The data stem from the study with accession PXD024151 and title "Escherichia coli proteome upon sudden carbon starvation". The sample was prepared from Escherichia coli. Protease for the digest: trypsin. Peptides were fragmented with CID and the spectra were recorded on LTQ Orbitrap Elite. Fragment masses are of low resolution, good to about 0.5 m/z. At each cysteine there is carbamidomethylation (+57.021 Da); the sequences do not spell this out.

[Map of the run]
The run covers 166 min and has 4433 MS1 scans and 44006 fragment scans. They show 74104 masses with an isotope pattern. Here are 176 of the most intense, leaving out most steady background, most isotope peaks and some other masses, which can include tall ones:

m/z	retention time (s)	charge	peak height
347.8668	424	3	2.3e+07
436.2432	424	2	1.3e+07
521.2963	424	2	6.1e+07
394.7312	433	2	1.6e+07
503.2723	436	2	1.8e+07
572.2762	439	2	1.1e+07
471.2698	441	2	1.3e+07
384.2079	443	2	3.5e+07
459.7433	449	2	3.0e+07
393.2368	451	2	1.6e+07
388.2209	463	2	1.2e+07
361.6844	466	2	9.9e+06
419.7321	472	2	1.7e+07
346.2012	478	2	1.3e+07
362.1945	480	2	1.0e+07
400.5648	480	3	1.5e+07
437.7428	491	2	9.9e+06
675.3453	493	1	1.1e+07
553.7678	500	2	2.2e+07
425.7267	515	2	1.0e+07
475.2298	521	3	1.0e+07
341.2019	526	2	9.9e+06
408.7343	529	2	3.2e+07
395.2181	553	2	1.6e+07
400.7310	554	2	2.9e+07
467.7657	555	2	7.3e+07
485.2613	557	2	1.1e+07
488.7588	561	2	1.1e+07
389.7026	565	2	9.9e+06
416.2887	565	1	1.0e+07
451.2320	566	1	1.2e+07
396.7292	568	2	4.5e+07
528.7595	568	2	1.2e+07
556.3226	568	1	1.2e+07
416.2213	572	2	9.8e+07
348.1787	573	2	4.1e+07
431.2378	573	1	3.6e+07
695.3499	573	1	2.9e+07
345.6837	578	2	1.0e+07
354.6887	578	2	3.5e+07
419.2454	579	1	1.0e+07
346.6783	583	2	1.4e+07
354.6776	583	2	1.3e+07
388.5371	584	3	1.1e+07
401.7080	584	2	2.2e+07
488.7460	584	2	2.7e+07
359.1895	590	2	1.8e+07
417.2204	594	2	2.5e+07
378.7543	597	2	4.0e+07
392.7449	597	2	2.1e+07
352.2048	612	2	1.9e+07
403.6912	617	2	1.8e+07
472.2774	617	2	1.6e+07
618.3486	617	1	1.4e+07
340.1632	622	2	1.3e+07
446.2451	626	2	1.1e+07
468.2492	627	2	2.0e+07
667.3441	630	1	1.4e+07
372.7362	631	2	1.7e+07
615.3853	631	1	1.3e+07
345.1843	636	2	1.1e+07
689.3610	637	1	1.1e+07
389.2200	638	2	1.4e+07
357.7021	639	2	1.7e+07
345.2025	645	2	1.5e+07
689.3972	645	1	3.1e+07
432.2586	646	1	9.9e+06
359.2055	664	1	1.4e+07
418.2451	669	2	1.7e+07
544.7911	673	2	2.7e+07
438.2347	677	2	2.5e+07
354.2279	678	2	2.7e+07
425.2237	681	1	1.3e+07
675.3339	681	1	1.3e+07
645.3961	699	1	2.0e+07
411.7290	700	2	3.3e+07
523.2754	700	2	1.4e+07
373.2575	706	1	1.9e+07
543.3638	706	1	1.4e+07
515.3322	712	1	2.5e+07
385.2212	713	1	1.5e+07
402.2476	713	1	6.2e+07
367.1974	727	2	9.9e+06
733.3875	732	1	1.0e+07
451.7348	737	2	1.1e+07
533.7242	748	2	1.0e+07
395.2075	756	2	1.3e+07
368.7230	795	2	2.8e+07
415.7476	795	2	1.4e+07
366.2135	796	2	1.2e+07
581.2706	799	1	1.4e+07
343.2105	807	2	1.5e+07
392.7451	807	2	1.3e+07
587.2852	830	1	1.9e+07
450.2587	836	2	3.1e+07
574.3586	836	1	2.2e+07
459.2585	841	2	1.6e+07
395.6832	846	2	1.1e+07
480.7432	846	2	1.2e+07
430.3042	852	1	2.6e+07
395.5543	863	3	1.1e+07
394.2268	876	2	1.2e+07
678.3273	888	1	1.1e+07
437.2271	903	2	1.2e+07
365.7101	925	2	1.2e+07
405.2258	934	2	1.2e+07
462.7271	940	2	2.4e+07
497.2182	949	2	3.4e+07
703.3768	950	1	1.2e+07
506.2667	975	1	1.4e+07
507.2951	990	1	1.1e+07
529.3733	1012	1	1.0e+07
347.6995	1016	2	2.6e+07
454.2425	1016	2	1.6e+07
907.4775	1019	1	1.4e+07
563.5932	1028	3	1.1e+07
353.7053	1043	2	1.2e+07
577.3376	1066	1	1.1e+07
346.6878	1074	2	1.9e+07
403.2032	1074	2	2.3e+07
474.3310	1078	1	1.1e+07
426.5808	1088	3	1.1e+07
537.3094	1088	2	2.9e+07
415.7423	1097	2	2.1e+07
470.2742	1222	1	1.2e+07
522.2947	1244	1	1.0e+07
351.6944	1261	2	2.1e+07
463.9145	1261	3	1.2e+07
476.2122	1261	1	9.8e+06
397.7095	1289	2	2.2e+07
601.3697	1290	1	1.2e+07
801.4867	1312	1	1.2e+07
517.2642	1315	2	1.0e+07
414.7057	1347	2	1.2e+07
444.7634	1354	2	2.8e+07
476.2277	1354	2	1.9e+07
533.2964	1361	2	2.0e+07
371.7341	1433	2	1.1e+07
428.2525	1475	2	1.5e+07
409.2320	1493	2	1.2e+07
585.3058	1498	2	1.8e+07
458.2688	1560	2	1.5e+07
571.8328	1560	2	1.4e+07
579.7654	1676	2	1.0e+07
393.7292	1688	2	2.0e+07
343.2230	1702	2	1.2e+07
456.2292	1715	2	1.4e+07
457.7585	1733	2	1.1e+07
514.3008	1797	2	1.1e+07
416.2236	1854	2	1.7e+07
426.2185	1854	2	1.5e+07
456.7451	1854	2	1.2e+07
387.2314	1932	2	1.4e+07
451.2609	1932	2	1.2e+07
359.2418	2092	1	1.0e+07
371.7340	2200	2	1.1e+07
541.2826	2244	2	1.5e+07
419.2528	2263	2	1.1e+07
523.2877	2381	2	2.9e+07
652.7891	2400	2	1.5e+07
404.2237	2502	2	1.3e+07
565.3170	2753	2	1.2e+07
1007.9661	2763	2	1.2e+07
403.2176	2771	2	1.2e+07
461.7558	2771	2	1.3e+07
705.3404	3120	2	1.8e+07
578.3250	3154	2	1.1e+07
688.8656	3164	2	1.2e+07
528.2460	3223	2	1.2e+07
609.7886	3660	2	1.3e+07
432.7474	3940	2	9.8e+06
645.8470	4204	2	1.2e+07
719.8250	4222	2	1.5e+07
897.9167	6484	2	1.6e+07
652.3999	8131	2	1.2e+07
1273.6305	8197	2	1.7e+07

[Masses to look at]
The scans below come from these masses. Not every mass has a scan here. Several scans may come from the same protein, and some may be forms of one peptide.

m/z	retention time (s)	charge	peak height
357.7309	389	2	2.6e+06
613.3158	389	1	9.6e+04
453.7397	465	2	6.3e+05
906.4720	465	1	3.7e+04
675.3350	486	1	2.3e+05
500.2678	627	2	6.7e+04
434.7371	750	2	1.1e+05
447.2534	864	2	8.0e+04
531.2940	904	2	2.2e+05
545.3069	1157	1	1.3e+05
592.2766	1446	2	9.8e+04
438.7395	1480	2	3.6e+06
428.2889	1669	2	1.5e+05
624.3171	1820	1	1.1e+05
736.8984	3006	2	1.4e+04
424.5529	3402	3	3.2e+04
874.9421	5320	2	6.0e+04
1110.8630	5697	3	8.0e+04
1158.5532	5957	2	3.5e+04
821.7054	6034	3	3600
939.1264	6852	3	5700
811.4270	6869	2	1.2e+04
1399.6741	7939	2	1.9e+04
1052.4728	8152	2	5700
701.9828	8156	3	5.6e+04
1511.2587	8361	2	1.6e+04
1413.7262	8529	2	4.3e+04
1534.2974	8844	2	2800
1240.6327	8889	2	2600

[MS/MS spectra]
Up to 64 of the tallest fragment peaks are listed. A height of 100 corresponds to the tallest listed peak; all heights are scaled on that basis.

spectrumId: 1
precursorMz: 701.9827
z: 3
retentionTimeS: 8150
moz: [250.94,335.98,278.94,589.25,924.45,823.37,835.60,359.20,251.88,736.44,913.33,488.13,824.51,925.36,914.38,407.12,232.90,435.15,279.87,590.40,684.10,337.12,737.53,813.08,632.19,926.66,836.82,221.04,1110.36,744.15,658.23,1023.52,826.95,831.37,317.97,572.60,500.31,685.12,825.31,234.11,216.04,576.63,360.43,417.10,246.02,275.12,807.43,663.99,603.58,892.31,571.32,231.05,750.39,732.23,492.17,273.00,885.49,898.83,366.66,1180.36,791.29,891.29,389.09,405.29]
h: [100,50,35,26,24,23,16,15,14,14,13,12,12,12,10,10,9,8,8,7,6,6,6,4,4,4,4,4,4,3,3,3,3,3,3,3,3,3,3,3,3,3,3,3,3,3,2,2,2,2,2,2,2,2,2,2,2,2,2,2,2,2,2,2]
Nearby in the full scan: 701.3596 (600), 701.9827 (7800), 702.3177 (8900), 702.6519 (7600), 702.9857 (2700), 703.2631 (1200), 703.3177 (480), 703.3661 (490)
Assignments: a2 250.94, b3 335.98, b2 278.94, y5 589.25, y8 924.45, y7 823.37, y15^2+ 835.60, y3 359.20, y6 736.44, y17^2+ 913.33, y4 488.13, y7 iso1 824.51, y8 iso1 925.36, a4 407.12, b4 435.15, y5 iso1 590.40, y6 iso1 737.53, b12-H2O^2+ 632.19, y9 1023.52, b8 831.37, b4-H2O 417.10, y2 246.02, y5-H2O 571.32, b7 732.23, b5 492.17, b11 1180.36
Possible peptides:
1. DYGVGSDVYSVTSFTELAR plus a calcium ion in place of two protons (+37.947 Da), site not determined: 90%
Protein: Pyruvate dehydrogenase E1 component (aceE, P0AFG9)

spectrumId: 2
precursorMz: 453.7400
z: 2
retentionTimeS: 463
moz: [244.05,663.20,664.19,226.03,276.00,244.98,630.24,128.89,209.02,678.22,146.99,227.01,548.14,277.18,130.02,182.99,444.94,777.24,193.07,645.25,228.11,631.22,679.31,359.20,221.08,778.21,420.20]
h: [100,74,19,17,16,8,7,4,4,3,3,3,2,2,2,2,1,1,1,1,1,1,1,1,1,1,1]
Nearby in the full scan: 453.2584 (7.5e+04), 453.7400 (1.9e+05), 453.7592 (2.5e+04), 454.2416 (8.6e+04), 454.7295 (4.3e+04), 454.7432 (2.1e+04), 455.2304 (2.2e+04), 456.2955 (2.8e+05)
Assignments: y2 244.05, b6 663.20, b6 iso1 664.19, y2-H2O 226.03, y1-H2O 128.89, y1 146.99, b5 548.14, b6-H2O 645.25
Possible peptides:
1. GYAQKDPK: 99%
Protein: Protein translocase subunit SecA (secA, Q8X996)

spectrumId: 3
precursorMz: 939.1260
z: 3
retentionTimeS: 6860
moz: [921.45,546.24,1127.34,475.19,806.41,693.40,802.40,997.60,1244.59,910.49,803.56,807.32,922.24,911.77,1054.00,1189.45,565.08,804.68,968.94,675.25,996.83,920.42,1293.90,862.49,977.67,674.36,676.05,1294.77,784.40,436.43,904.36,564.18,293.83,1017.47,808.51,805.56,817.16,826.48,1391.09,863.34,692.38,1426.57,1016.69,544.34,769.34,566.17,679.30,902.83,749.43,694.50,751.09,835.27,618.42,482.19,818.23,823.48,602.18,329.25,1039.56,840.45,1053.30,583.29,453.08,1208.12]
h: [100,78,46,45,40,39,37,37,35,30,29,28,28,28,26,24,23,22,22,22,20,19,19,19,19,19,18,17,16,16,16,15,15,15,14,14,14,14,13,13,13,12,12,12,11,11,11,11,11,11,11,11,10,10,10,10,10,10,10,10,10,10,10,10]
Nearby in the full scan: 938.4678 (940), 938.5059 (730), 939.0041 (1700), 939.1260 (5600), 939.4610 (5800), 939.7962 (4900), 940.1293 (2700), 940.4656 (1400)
Assignments: y21^2+ 1127.34, b4-NH3 475.19, b7-NH3 806.41, b6-NH3 693.40, y8 802.40, y20^2+ 1054.00, y18^2+ 968.94, y19^2+ 996.83, y24^2+ 1293.90, b8-H2O 862.49, y6 674.36, y8-H2O 784.40, y10 1017.47, b15-H2O^2+ 826.48, b8-H2O iso1 863.34, b6-H2O 692.38, y5-NH3 544.34, b6-NH3 iso1 694.50, b15^2+ 835.27, b7 823.48, b3 329.25
Possible peptides:
1. QTVYAFLGDGEM(+15.99)DEPESKGAITIATR: 90%
Protein: Pyruvate dehydrogenase E1 component (aceE, P0AFG9)

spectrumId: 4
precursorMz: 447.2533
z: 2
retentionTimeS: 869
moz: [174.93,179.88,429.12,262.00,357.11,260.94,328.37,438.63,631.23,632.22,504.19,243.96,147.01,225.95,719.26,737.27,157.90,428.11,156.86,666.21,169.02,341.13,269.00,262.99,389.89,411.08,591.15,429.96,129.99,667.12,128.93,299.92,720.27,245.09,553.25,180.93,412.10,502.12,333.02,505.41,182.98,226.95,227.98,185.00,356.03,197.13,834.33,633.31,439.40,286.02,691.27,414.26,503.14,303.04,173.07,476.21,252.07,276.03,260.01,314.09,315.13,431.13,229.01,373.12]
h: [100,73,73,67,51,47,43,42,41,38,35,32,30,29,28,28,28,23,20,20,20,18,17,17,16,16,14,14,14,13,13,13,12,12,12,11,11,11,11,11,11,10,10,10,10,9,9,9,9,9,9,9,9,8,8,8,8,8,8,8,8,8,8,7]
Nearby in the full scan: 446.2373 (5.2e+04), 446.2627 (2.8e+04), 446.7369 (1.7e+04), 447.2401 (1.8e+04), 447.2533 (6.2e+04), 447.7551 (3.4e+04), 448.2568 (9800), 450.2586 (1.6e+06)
Assignments: y1 174.93, b4 504.19, b6 719.26, y6 737.27, y5 666.21, b3 341.13, b5 591.15, a1 128.93, y4 553.25, y2-NH3 286.02, y2 303.04, a4 476.21, y3-NH3 373.12
Possible peptides:
1. RAIYSQR: 99%
Protein: Protein translocase subunit SecA (secA, Q8X996)

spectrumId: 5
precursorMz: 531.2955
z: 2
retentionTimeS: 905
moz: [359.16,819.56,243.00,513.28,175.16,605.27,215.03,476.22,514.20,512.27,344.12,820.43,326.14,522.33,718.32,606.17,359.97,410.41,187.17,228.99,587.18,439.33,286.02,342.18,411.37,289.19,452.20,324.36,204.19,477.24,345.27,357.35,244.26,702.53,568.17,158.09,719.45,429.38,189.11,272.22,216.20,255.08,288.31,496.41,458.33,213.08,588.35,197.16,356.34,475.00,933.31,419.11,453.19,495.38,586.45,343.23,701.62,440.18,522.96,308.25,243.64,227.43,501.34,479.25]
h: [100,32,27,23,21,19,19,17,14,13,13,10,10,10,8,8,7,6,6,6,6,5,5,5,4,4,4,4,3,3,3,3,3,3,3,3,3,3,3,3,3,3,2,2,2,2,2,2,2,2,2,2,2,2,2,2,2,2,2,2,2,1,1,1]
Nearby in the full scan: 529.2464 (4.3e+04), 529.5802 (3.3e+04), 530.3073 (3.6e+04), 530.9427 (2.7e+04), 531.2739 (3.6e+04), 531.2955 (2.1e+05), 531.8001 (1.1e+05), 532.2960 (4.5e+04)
Assignments: y8 819.56, b2 243.00, y6 605.27, a2 215.03, y5 476.22, b3 344.12, y8 iso1 820.43, b3-H2O 326.14, precursor-H2O^2+ 522.33, y7 718.32, y6 iso1 606.17, y6-H2O 587.18, b4-H2O 439.33, y2 204.19, y5 iso1 477.24, b5-H2O 568.17, y7 iso1 719.45, y6-H2O iso1 588.35, b4-H2O iso1 440.18
Possible peptides:
1. LETIEGSKGK: 90%
Protein: Pyruvate dehydrogenase E1 component (aceE, P0AFG9)

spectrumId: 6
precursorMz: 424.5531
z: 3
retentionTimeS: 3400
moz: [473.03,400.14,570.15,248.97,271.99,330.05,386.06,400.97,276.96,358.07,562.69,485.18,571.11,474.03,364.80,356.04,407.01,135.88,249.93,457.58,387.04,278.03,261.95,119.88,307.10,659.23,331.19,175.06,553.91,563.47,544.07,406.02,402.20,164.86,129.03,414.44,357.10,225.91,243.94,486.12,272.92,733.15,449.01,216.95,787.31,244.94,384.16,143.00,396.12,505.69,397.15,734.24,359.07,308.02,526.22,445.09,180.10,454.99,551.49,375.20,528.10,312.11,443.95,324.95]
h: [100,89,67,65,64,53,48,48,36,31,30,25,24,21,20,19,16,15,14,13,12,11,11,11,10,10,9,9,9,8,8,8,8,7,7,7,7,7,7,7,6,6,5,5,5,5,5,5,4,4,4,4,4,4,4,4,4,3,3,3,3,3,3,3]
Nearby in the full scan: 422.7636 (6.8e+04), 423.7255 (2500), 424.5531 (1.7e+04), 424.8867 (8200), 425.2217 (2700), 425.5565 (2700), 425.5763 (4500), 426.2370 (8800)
Assignments: no ion series assigned
Possible peptides: unassigned

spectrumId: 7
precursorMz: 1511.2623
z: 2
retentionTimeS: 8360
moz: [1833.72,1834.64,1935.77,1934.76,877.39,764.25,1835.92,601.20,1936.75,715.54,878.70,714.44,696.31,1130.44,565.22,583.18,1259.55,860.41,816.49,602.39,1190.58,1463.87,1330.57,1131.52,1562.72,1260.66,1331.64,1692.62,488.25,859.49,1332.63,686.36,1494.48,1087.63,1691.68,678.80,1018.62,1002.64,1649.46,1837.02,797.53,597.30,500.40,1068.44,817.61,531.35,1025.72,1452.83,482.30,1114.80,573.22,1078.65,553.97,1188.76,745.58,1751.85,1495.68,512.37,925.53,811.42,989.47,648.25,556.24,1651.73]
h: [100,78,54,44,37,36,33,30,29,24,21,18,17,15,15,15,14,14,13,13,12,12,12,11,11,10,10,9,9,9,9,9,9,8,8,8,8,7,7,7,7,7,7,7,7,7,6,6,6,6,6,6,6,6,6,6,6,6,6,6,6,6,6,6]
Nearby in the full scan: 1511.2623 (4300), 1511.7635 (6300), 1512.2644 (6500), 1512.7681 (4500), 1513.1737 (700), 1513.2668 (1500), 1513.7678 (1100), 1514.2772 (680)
Assignments: y18 1833.72, y18 iso1 1834.64, y19 iso1 1935.77, y19 1934.76, b8 877.39, b6 601.20, b7 714.44, b7-H2O 696.31, y11 1130.44, b6-H2O 583.18, y12 1259.55, y8 816.49, b6 iso1 602.39, y13 1330.57, y11 iso1 1131.52, y15 1562.72, y12 iso1 1260.66, y13 iso1 1331.64, b16 iso1 1692.62, y5 488.25, b8-H2O 859.49, a7 686.36, b10 1087.63, b16 1691.68, y10 1002.64, y8 iso1 817.61, a6 573.22, b11 1188.76, y7 745.58, b5-H2O 512.37
Possible peptides:
1. TSEVIAIYPITPSSTMAEQADAWAGNGLK: 99%
Protein: Probable pyruvate-flavodoxin oxidoreductase (ydbK, P52647)

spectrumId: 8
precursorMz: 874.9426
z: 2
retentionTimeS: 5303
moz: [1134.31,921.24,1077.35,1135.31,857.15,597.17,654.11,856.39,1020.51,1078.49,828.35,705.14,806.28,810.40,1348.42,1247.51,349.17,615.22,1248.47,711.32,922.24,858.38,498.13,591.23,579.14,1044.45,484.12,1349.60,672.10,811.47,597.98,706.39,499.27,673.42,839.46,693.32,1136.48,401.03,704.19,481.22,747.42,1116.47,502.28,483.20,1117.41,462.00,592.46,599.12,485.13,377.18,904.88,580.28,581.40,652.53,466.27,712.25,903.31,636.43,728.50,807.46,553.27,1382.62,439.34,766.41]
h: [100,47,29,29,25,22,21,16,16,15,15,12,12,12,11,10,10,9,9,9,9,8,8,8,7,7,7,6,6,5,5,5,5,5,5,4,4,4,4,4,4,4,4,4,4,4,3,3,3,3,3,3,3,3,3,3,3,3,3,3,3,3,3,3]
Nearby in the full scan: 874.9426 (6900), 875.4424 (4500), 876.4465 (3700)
Assignments: y11 1134.31, y8 921.24, y10 1077.35, y11 iso1 1135.31, b6-H2O 597.17, b7-H2O 654.11, y9 1020.51, y10 iso1 1078.49, b9 828.35, y6 705.14, y7 806.28, b9-H2O 810.40, y13 1348.42, y12 1247.51, y3 349.17, b6 615.22, y12 iso1 1248.47, b8-H2O 711.32, y8 iso1 922.24, y5 591.23, b11 1044.45, b5-H2O 484.12, y13 iso1 1349.60, b7 672.10, b9-H2O iso1 811.47, b6-H2O iso1 597.98, b4 401.03, y11-H2O 1116.47, b5 502.28, y4 462.00, b8-H2O iso1 712.25, y8-H2O 903.31, y7 iso1 807.46, b14-H2O 1382.62
Possible peptides:
1. TAEVTLGGVDTNELSSR: 99%
Protein: Ribosomal RNA dihydrouridine synthase (rdsA, P37631)

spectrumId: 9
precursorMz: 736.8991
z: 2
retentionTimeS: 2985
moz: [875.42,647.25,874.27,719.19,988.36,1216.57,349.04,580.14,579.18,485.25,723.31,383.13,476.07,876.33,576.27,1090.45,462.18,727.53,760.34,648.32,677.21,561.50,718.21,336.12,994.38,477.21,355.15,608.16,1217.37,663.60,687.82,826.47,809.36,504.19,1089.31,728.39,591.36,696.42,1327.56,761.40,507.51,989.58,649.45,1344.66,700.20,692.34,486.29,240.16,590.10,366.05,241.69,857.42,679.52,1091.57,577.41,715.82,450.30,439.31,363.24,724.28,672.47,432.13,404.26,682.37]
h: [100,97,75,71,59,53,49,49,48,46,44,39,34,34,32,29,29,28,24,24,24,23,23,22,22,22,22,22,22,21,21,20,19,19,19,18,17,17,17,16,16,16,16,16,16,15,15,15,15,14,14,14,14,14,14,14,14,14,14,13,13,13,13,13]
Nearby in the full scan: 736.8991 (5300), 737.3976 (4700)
Assignments: y6 647.25, y8 874.27, y9 988.36, y11 1216.57, y3 349.04, b4 485.25, y5 576.27, y4 462.18, y7 760.34, y6 iso1 648.32, b9-NH3 994.38, b7 826.47, b7-NH3 809.36, y12-NH3 1327.56, y12 1344.66, b4 iso1 486.29, y5 iso1 577.41
Possible peptides:
1. KQLDNNLANISSR: 99%
Protein: CDP-diacylglycerol pyrophosphatase (cdh, P06282)

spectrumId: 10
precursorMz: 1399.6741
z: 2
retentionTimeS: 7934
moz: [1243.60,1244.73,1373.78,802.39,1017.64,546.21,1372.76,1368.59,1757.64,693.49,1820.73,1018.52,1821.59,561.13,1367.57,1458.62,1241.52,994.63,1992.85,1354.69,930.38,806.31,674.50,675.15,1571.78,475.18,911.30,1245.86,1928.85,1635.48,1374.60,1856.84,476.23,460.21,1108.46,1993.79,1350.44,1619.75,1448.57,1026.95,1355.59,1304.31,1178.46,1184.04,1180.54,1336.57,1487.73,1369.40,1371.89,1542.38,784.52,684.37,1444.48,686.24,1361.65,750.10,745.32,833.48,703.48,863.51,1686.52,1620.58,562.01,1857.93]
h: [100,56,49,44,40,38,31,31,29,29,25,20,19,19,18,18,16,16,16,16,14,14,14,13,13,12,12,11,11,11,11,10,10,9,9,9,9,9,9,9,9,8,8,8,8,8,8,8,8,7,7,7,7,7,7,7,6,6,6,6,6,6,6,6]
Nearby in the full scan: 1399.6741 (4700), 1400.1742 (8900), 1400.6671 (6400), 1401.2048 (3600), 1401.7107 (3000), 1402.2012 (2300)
Relative to scan 3, the neutral mass is about 17.02 Da lighter. Shared peaks include scan 3's y6, y8 and y10. Shifted by that mass: scan 3's b7 to 806.31.
Assignments: y12 1243.60, y12 iso1 1244.73, y8 802.39, y10 1017.64, b5 546.21, y13 1372.76, b6 693.49, y17 1820.73, y17 iso1 1821.59, y5 561.13, y19 1992.85, y13-H2O 1354.69, y9 930.38, b7 806.31, y6 674.50, b6-H2O 675.15, b4 475.18, y17^2+ 911.30, b15-NH3 1635.48, y4 460.21, y19 iso1 1993.79, y13-H2O iso1 1355.59, y14 1487.73, y8-H2O 784.52, y7 745.32, b8 863.51, y5 iso1 562.01
Possible peptides:
1. (-17.03)-QTVYAFLGDGEM(+15.99)DEPESKGAITIATR: 99%
Protein: Pyruvate dehydrogenase E1 component (aceE, P0AFG9)

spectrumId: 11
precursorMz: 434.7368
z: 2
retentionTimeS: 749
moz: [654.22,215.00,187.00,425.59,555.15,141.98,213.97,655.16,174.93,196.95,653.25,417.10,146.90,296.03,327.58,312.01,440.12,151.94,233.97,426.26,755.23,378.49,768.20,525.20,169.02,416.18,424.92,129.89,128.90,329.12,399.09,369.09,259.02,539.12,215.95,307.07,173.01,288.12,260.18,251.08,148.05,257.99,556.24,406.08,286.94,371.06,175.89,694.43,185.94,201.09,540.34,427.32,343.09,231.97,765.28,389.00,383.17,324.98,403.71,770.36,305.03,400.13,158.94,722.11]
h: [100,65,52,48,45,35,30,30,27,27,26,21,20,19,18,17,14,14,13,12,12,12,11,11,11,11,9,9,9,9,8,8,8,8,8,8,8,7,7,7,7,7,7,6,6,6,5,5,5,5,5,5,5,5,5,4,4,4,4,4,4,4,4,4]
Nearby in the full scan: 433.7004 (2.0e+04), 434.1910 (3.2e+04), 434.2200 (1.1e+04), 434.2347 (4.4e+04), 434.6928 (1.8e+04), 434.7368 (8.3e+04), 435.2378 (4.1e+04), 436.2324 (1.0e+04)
Assignments: y5 654.22, b2 215.00, a2 187.00, precursor-H2O^2+ 425.59, y4 555.15, y5 iso1 655.16, y1 174.93, b2-H2O 196.95, b3-H2O 296.03, y5^2+ 327.58, y2 312.01, y3 440.12, y6 755.23, b5-H2O 539.12, y4 iso1 556.24
Possible peptides:
1. LTVDQHR: 99%
Protein: Probable pyruvate-flavodoxin oxidoreductase (ydbK, P52647)

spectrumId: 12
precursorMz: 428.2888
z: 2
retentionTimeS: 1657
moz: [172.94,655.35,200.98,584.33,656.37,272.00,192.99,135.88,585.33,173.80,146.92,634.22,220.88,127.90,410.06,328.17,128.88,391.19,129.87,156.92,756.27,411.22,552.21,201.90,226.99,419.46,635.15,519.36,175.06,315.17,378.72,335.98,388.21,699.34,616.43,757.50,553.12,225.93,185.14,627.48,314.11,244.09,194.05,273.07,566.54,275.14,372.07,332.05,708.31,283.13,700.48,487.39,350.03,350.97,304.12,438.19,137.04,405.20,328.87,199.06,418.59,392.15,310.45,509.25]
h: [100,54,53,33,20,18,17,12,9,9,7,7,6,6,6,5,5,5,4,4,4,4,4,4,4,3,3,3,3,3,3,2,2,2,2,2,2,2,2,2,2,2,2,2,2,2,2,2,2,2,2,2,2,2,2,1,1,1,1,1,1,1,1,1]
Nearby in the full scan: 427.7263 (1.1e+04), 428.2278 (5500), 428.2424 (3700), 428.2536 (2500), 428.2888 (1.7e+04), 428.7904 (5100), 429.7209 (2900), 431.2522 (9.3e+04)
Assignments: a2 172.94, y6 655.35, b2 200.98, y5 584.33, y6 iso1 656.37, b3 272.00, y5 iso1 585.33, y1 146.92, y6^2+ 328.17, y3 388.21
Possible peptides:
1. SIAPVLKK: 99%
Protein: UDP-N-acetyl-D-mannosamine dehydrogenase (wecC, P67066)

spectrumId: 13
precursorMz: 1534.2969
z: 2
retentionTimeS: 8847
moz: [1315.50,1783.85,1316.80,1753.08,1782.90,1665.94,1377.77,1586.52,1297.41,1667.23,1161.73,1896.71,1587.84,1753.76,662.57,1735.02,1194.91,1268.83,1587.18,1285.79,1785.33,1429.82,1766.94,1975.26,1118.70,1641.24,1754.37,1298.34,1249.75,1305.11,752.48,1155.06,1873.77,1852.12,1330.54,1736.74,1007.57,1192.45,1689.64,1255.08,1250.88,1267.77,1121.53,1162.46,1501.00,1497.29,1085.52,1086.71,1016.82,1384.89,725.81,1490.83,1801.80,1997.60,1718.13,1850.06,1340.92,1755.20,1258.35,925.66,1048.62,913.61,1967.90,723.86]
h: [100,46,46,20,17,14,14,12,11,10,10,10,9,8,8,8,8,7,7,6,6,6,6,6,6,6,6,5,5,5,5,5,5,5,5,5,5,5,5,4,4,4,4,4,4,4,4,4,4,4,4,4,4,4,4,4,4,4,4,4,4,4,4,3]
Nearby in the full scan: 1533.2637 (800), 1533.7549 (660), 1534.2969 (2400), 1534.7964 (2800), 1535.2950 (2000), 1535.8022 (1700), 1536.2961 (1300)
Assignments: y12 1315.50, b19 1753.08, y17 1782.90, y15 1586.52, y6 662.57, b19-H2O 1735.02, b14 1285.79, b14-H2O 1267.77, y10 1121.53, b20 1850.06
Possible peptides:
1. TVTAAMLAGLGDALPVSALPPDGTWPMGTTR: 60%
2. something unlisted: 40%
Protein: Probable pyruvate-flavodoxin oxidoreductase (ydbK, P52647), if the peptide is right

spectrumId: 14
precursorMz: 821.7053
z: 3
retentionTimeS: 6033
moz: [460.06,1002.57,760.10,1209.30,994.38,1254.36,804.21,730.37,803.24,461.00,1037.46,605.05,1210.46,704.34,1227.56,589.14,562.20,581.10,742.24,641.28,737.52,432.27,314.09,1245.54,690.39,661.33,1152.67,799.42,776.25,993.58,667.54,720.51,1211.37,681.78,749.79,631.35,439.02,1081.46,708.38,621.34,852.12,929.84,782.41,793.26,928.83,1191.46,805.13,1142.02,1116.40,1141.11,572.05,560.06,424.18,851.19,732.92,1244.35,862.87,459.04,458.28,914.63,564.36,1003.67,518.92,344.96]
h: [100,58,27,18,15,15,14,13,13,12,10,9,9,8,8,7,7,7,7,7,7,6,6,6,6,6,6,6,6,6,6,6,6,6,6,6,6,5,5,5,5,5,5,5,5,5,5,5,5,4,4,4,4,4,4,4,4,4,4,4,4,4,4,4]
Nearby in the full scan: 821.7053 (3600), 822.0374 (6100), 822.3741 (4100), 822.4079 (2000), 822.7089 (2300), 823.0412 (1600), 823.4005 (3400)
Assignments: y4 460.06, b18^2+ 1002.57, b7 760.10, y11 1209.30, b9 994.38, b11 1254.36, y4 iso1 461.00, y9 1037.46, y11^2+ 605.05, y11 iso1 1210.46, y5 589.14, b4 432.27, b6 661.33, b5 560.06, y7 851.19
Possible peptides:
1. DTSKQTVYAFLGDGEM(+15.99)DEPESK: 99%
Protein: Pyruvate dehydrogenase E1 component (aceE, P0AFG9)

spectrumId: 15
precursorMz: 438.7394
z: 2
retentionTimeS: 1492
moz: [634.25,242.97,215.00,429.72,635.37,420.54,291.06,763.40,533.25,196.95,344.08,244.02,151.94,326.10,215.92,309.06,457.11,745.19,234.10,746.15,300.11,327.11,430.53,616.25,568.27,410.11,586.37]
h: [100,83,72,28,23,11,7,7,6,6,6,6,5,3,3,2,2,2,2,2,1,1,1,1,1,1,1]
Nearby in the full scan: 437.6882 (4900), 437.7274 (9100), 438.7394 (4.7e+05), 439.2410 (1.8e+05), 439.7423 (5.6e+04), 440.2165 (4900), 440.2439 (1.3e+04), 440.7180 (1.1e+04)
Relative to scan 5, the neutral mass is about 185.11 Da lighter. Shared peaks include that scan's b2 and b3. Moved by the same mass: scan 5's y5 to 291.06 (y3 here), y7 to 533.25 (y5 here), y8 to 634.25 (y6 here).
Assignments: y6 634.25, b2 242.97, a2 215.00, precursor-H2O^2+ 429.72, y6 iso1 635.37, y3 291.06, y7 763.40, y5 533.25, b3 344.08, b3-H2O 326.10, y2 234.10, y6-H2O 616.25
Possible peptides:
1. LETIEGSK: 99%
Protein: Pyruvate dehydrogenase E1 component (aceE, P0AFG9)

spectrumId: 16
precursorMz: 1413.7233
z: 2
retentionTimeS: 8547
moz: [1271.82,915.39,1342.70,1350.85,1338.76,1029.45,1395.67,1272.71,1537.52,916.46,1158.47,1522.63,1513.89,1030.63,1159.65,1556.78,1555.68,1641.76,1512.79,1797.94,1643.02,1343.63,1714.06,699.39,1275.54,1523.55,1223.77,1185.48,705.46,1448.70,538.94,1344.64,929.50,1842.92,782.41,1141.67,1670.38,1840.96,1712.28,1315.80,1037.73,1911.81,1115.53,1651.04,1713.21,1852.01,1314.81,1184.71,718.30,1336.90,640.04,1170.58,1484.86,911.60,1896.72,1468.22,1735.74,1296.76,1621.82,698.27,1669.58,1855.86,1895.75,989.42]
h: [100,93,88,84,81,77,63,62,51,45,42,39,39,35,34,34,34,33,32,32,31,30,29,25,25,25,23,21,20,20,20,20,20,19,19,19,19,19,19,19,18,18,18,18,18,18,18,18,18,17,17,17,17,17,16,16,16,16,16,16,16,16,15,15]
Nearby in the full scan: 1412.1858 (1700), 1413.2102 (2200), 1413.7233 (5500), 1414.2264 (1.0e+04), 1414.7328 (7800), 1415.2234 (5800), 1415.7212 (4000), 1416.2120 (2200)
Assignments: y8 915.39, y12 1342.70, y9 1029.45, b14-H2O 1395.67, y8 iso1 916.46, y10 1158.47, y9 iso1 1030.63, y10 iso1 1159.65, b16 iso1 1556.78, b16 1555.68, y15 1641.76, y14 1512.79, b18 1797.94, y12 iso1 1343.63, y6-H2O 699.39, b12 1185.48, b9-H2O 782.41, y17 1840.96, b19 1911.81
Possible peptides:
1. GTDIVLGGSWQAEVAALENPTAEQIEK: 90%
Protein: Protein translocase subunit SecA (secA, Q8X996)

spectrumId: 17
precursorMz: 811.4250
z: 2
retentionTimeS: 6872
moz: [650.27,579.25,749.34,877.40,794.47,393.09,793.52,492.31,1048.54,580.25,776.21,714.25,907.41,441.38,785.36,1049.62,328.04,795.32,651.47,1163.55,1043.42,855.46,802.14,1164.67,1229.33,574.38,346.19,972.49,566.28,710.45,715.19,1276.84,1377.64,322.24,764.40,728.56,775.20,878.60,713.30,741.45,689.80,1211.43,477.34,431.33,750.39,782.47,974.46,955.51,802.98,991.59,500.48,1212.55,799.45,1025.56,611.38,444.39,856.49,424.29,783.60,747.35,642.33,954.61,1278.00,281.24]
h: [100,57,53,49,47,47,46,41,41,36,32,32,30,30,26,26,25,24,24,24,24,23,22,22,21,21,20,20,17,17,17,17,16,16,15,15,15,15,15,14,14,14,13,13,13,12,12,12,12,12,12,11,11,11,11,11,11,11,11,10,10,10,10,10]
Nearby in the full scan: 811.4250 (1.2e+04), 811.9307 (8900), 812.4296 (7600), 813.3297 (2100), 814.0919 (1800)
Assignments: y6 650.27, y5 579.25, y7 749.34, y9 877.40, y3 393.09, y4 492.31, y11 1048.54, b8-NH3 785.36, y11 iso1 1049.62, b3-H2O 328.04, y12 1163.55, b11 1043.42, y12 iso1 1164.67, b3 346.19, b10 972.49, y14 1377.64, y2 322.24, b13-H2O 1211.43, y7 iso1 750.39, y10-NH3 974.46, y10 991.59
Possible peptides:
1. MITIDGNGAVASVAFR: 99%
Protein: Probable pyruvate-flavodoxin oxidoreductase (ydbK, P52647)

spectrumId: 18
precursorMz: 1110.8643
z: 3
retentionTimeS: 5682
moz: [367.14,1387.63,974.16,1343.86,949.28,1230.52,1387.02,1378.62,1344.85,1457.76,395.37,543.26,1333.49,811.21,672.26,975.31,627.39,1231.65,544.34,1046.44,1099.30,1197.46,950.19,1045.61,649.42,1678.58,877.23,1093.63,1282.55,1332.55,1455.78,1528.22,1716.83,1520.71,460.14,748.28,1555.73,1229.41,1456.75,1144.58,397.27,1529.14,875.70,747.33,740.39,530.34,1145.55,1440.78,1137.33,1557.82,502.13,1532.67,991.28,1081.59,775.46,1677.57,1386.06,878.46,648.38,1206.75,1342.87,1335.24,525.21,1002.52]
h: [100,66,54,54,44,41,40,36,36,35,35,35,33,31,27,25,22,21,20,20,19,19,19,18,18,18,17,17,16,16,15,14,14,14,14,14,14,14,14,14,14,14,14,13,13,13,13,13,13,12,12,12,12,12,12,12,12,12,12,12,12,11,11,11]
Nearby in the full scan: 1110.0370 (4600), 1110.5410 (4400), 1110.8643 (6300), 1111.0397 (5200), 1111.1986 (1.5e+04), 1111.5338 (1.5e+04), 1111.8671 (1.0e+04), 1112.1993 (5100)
Assignments: y23^2+ 1387.63, y7 974.16, y22^2+ 1343.86, y15^2+ 949.28, b4 395.37, y6 811.21, y7 iso1 975.31, b6-H2O or y15-H2O^3+ 627.39, y8 1045.61, b12 1332.55, b26^2+ 1528.22, y9 1144.58, a5 530.34, y12 1557.82, y4-H2O 502.13, y17^2+ 1081.59, y5 648.38
Possible peptides:
1. (-17.03)-QIGIYSPNGQQYTPQDREQVAYYKEDEK: 99%
Protein: Pyruvate dehydrogenase E1 component (aceE, P0AFG9)

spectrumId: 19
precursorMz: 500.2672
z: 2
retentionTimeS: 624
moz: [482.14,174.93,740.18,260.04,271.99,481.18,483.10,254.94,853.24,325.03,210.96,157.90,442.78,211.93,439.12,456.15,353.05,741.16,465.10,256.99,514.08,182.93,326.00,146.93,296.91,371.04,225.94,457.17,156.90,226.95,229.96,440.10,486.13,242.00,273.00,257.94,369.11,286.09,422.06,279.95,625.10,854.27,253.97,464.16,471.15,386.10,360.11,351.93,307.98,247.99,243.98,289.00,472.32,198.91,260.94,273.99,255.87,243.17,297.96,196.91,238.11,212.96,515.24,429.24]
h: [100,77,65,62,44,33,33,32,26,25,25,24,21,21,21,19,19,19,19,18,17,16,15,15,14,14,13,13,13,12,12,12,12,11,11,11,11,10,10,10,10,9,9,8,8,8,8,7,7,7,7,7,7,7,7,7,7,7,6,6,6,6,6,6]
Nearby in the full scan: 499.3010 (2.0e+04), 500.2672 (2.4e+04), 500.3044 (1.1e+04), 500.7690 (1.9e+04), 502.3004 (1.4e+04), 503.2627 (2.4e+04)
Assignments: b6 740.18, y2 260.04, b2 271.99, b2-NH3 254.94, b7 853.24, y7^2+ 442.78, b6 iso1 741.16, b4 514.08, y1 146.93, y4 486.13, y2-H2O 242.00, b7 iso1 854.27, b2-H2O 253.97, a2 243.98, b4 iso1 515.24
Possible peptides:
1. DRQNPEIK: 95%
Protein: Probable pyruvate-flavodoxin oxidoreductase (ydbK, P52647)

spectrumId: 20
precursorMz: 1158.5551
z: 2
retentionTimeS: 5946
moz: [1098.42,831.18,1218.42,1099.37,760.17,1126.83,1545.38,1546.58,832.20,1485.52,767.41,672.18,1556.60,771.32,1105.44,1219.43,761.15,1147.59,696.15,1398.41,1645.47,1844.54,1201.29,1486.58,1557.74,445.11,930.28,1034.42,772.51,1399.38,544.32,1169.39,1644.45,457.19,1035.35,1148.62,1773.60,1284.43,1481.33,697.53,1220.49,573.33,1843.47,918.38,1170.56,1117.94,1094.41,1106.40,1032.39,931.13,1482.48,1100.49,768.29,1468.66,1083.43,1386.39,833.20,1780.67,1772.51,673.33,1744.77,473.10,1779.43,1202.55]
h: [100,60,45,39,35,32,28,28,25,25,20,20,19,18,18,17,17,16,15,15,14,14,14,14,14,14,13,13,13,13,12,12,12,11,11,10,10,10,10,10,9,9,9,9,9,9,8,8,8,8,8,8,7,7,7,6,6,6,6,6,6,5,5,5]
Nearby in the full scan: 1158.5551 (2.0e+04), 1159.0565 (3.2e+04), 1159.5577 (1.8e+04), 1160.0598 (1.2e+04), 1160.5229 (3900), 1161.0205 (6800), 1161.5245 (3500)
Assignments: y10 1098.42, y7 831.18, b11 1218.42, y10 iso1 1099.37, y6 760.17, y14 1545.38, y7 iso1 832.20, b14 1485.52, b6 672.18, b15 1556.60, b7 771.32, b11 iso1 1219.43, y6 iso1 761.15, y13 1398.41, y15 iso1 1645.47, b14 iso1 1486.58, b15 iso1 1557.74, a4 445.11, y8 930.28, y13 iso1 1399.38, y11 1169.39, y15 1644.45, y3 457.19, y12 1284.43, b8 918.38, y11 iso1 1170.56, b9 1032.39, y8 iso1 931.13, b14-NH3 1468.66, b13 1386.39, y16 1772.51, b6 iso1 673.33, b17 1744.77, b4 473.10
Possible peptides:
1. VPYIAQVM(+15.99)NDAPAVASTDYM(+15.99)K: 99%
Protein: Pyruvate dehydrogenase E1 component (aceE, P0AFG9)

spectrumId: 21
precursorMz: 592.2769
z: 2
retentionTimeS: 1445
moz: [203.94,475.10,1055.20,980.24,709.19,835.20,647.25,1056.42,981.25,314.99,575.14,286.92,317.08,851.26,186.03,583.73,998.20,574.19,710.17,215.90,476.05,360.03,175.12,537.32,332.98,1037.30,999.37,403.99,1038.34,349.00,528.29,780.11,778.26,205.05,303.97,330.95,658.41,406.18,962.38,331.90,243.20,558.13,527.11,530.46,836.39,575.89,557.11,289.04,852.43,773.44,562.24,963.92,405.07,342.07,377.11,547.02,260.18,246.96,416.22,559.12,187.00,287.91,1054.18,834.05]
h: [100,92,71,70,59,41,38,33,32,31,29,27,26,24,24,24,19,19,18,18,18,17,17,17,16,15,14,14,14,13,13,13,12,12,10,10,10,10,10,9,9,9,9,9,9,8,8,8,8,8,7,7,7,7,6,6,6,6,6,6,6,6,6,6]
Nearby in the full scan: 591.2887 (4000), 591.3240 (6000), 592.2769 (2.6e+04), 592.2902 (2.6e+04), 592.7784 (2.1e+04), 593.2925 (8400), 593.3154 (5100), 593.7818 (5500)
Assignments: y2 203.94, y5 475.10, y11 1055.20, b10 980.24, b7 709.19, y9 835.20, y7 647.25, b10 iso1 981.25, y3-H2O or y7-H2O^2+ 314.99, b9 851.26, b2 186.03, y10 998.20, b7 iso1 710.17, y5 iso1 476.05, y3 332.98, b11 1037.30, y10 iso1 999.37, y4 403.99, b3 349.00, y11^2+ 528.29, b8 780.11, y8 778.26, b3-H2O 330.95, b4 406.18, y9 iso1 836.39, b9 iso1 852.43
Possible peptides:
1. KGYGMGDAAEGK: 99%
Protein: Pyruvate dehydrogenase E1 component (aceE, P0AFG9)

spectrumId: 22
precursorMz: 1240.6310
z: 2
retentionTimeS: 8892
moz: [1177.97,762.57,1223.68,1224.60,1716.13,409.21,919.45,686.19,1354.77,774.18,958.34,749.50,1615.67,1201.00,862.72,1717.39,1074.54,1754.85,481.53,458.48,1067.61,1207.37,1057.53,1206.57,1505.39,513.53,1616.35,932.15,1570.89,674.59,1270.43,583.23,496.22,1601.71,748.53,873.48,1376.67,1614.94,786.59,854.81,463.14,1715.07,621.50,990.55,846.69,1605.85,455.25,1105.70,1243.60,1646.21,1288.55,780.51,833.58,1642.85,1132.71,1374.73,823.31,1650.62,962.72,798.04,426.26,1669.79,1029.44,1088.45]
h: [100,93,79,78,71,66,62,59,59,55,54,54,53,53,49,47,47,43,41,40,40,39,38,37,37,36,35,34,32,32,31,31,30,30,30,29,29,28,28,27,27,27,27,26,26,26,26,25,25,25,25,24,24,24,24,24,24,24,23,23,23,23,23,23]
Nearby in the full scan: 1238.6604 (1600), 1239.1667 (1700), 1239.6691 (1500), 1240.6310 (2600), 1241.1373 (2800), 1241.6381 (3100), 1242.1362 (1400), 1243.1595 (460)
Assignments: y3 409.21, y8 919.45, y6 749.50, y7 862.72, y12 1376.67, y5 621.50, y14 1605.85
Possible peptides:
1. EQGINSVFTQLSEQGIQVLSM(+15.99)R: 90%
Protein: Uncharacterized ABC transporter ATP-binding protein YadG (yadG, P36879)

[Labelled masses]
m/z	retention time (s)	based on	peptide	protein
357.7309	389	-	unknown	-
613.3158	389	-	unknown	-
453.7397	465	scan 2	GYAQKDPK	secA
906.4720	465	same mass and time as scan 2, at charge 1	GYAQKDPK	secA
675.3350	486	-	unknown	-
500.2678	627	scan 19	DRQNPEIK	ydbK
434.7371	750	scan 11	LTVDQHR	ydbK
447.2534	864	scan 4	RAIYSQR	secA
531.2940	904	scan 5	LETIEGSKGK	aceE
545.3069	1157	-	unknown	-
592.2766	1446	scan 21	KGYGMGDAAEGK	aceE
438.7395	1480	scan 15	LETIEGSK	aceE
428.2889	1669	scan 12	SIAPVLKK	wecC
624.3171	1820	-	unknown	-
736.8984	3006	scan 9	KQLDNNLANISSR	cdh
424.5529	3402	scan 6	unknown	-
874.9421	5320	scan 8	TAEVTLGGVDTNELSSR	rdsA
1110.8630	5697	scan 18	(-17.03)-QIGIYSPNGQQYTPQDREQVAYYKEDEK	aceE
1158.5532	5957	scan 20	VPYIAQVM(+15.99)NDAPAVASTDYM(+15.99)K	aceE
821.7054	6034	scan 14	DTSKQTVYAFLGDGEM(+15.99)DEPESK	aceE
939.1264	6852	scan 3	QTVYAFLGDGEM(+15.99)DEPESKGAITIATR	aceE
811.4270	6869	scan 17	MITIDGNGAVASVAFR	ydbK
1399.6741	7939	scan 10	(-17.03)-QTVYAFLGDGEM(+15.99)DEPESKGAITIATR	aceE
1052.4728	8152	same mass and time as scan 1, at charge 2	DYGVGSDVYSVTSFTELAR with a calcium ion in place of two protons (+37.947 Da) (unlocalised)	aceE
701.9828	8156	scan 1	DYGVGSDVYSVTSFTELAR and a calcium ion in place of two protons (+37.947 Da), position not fixed by the fragments	aceE
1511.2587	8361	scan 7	TSEVIAIYPITPSSTMAEQADAWAGNGLK	ydbK
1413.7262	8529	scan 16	GTDIVLGGSWQAEVAALENPTAEQIEK	secA
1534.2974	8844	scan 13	TVTAAMLAGLGDALPVSALPPDGTWPMGTTR (uncertain)	ydbK, if the peptide is right
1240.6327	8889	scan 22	EQGINSVFTQLSEQGIQVLSM(+15.99)R	yadG

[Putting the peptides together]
- Scans 1, 3, 5, 10, 14, 15, 18, 20 and 21: 8 peptides of Pyruvate dehydrogenase E1 component (aceE, P0AFG9). These scans cover residues 219-248, 393-404, 535-562, 717-726, 749-767 and 786-806 of its 887 residues.
- Scans 2, 4 and 16: 3 peptides of Protein translocase subunit SecA (secA, Q8X996). These scans cover residues 510-536, 657-663 and 793-800 of its 901 residues.
- Scans 7, 11, 17 and 19: 4 peptides of Probable pyruvate-flavodoxin oxidoreductase (ydbK, P52647). These scans cover residues 1-45, 759-766 and 888-894 of its 1174 residues. Scan 13 may belong here too.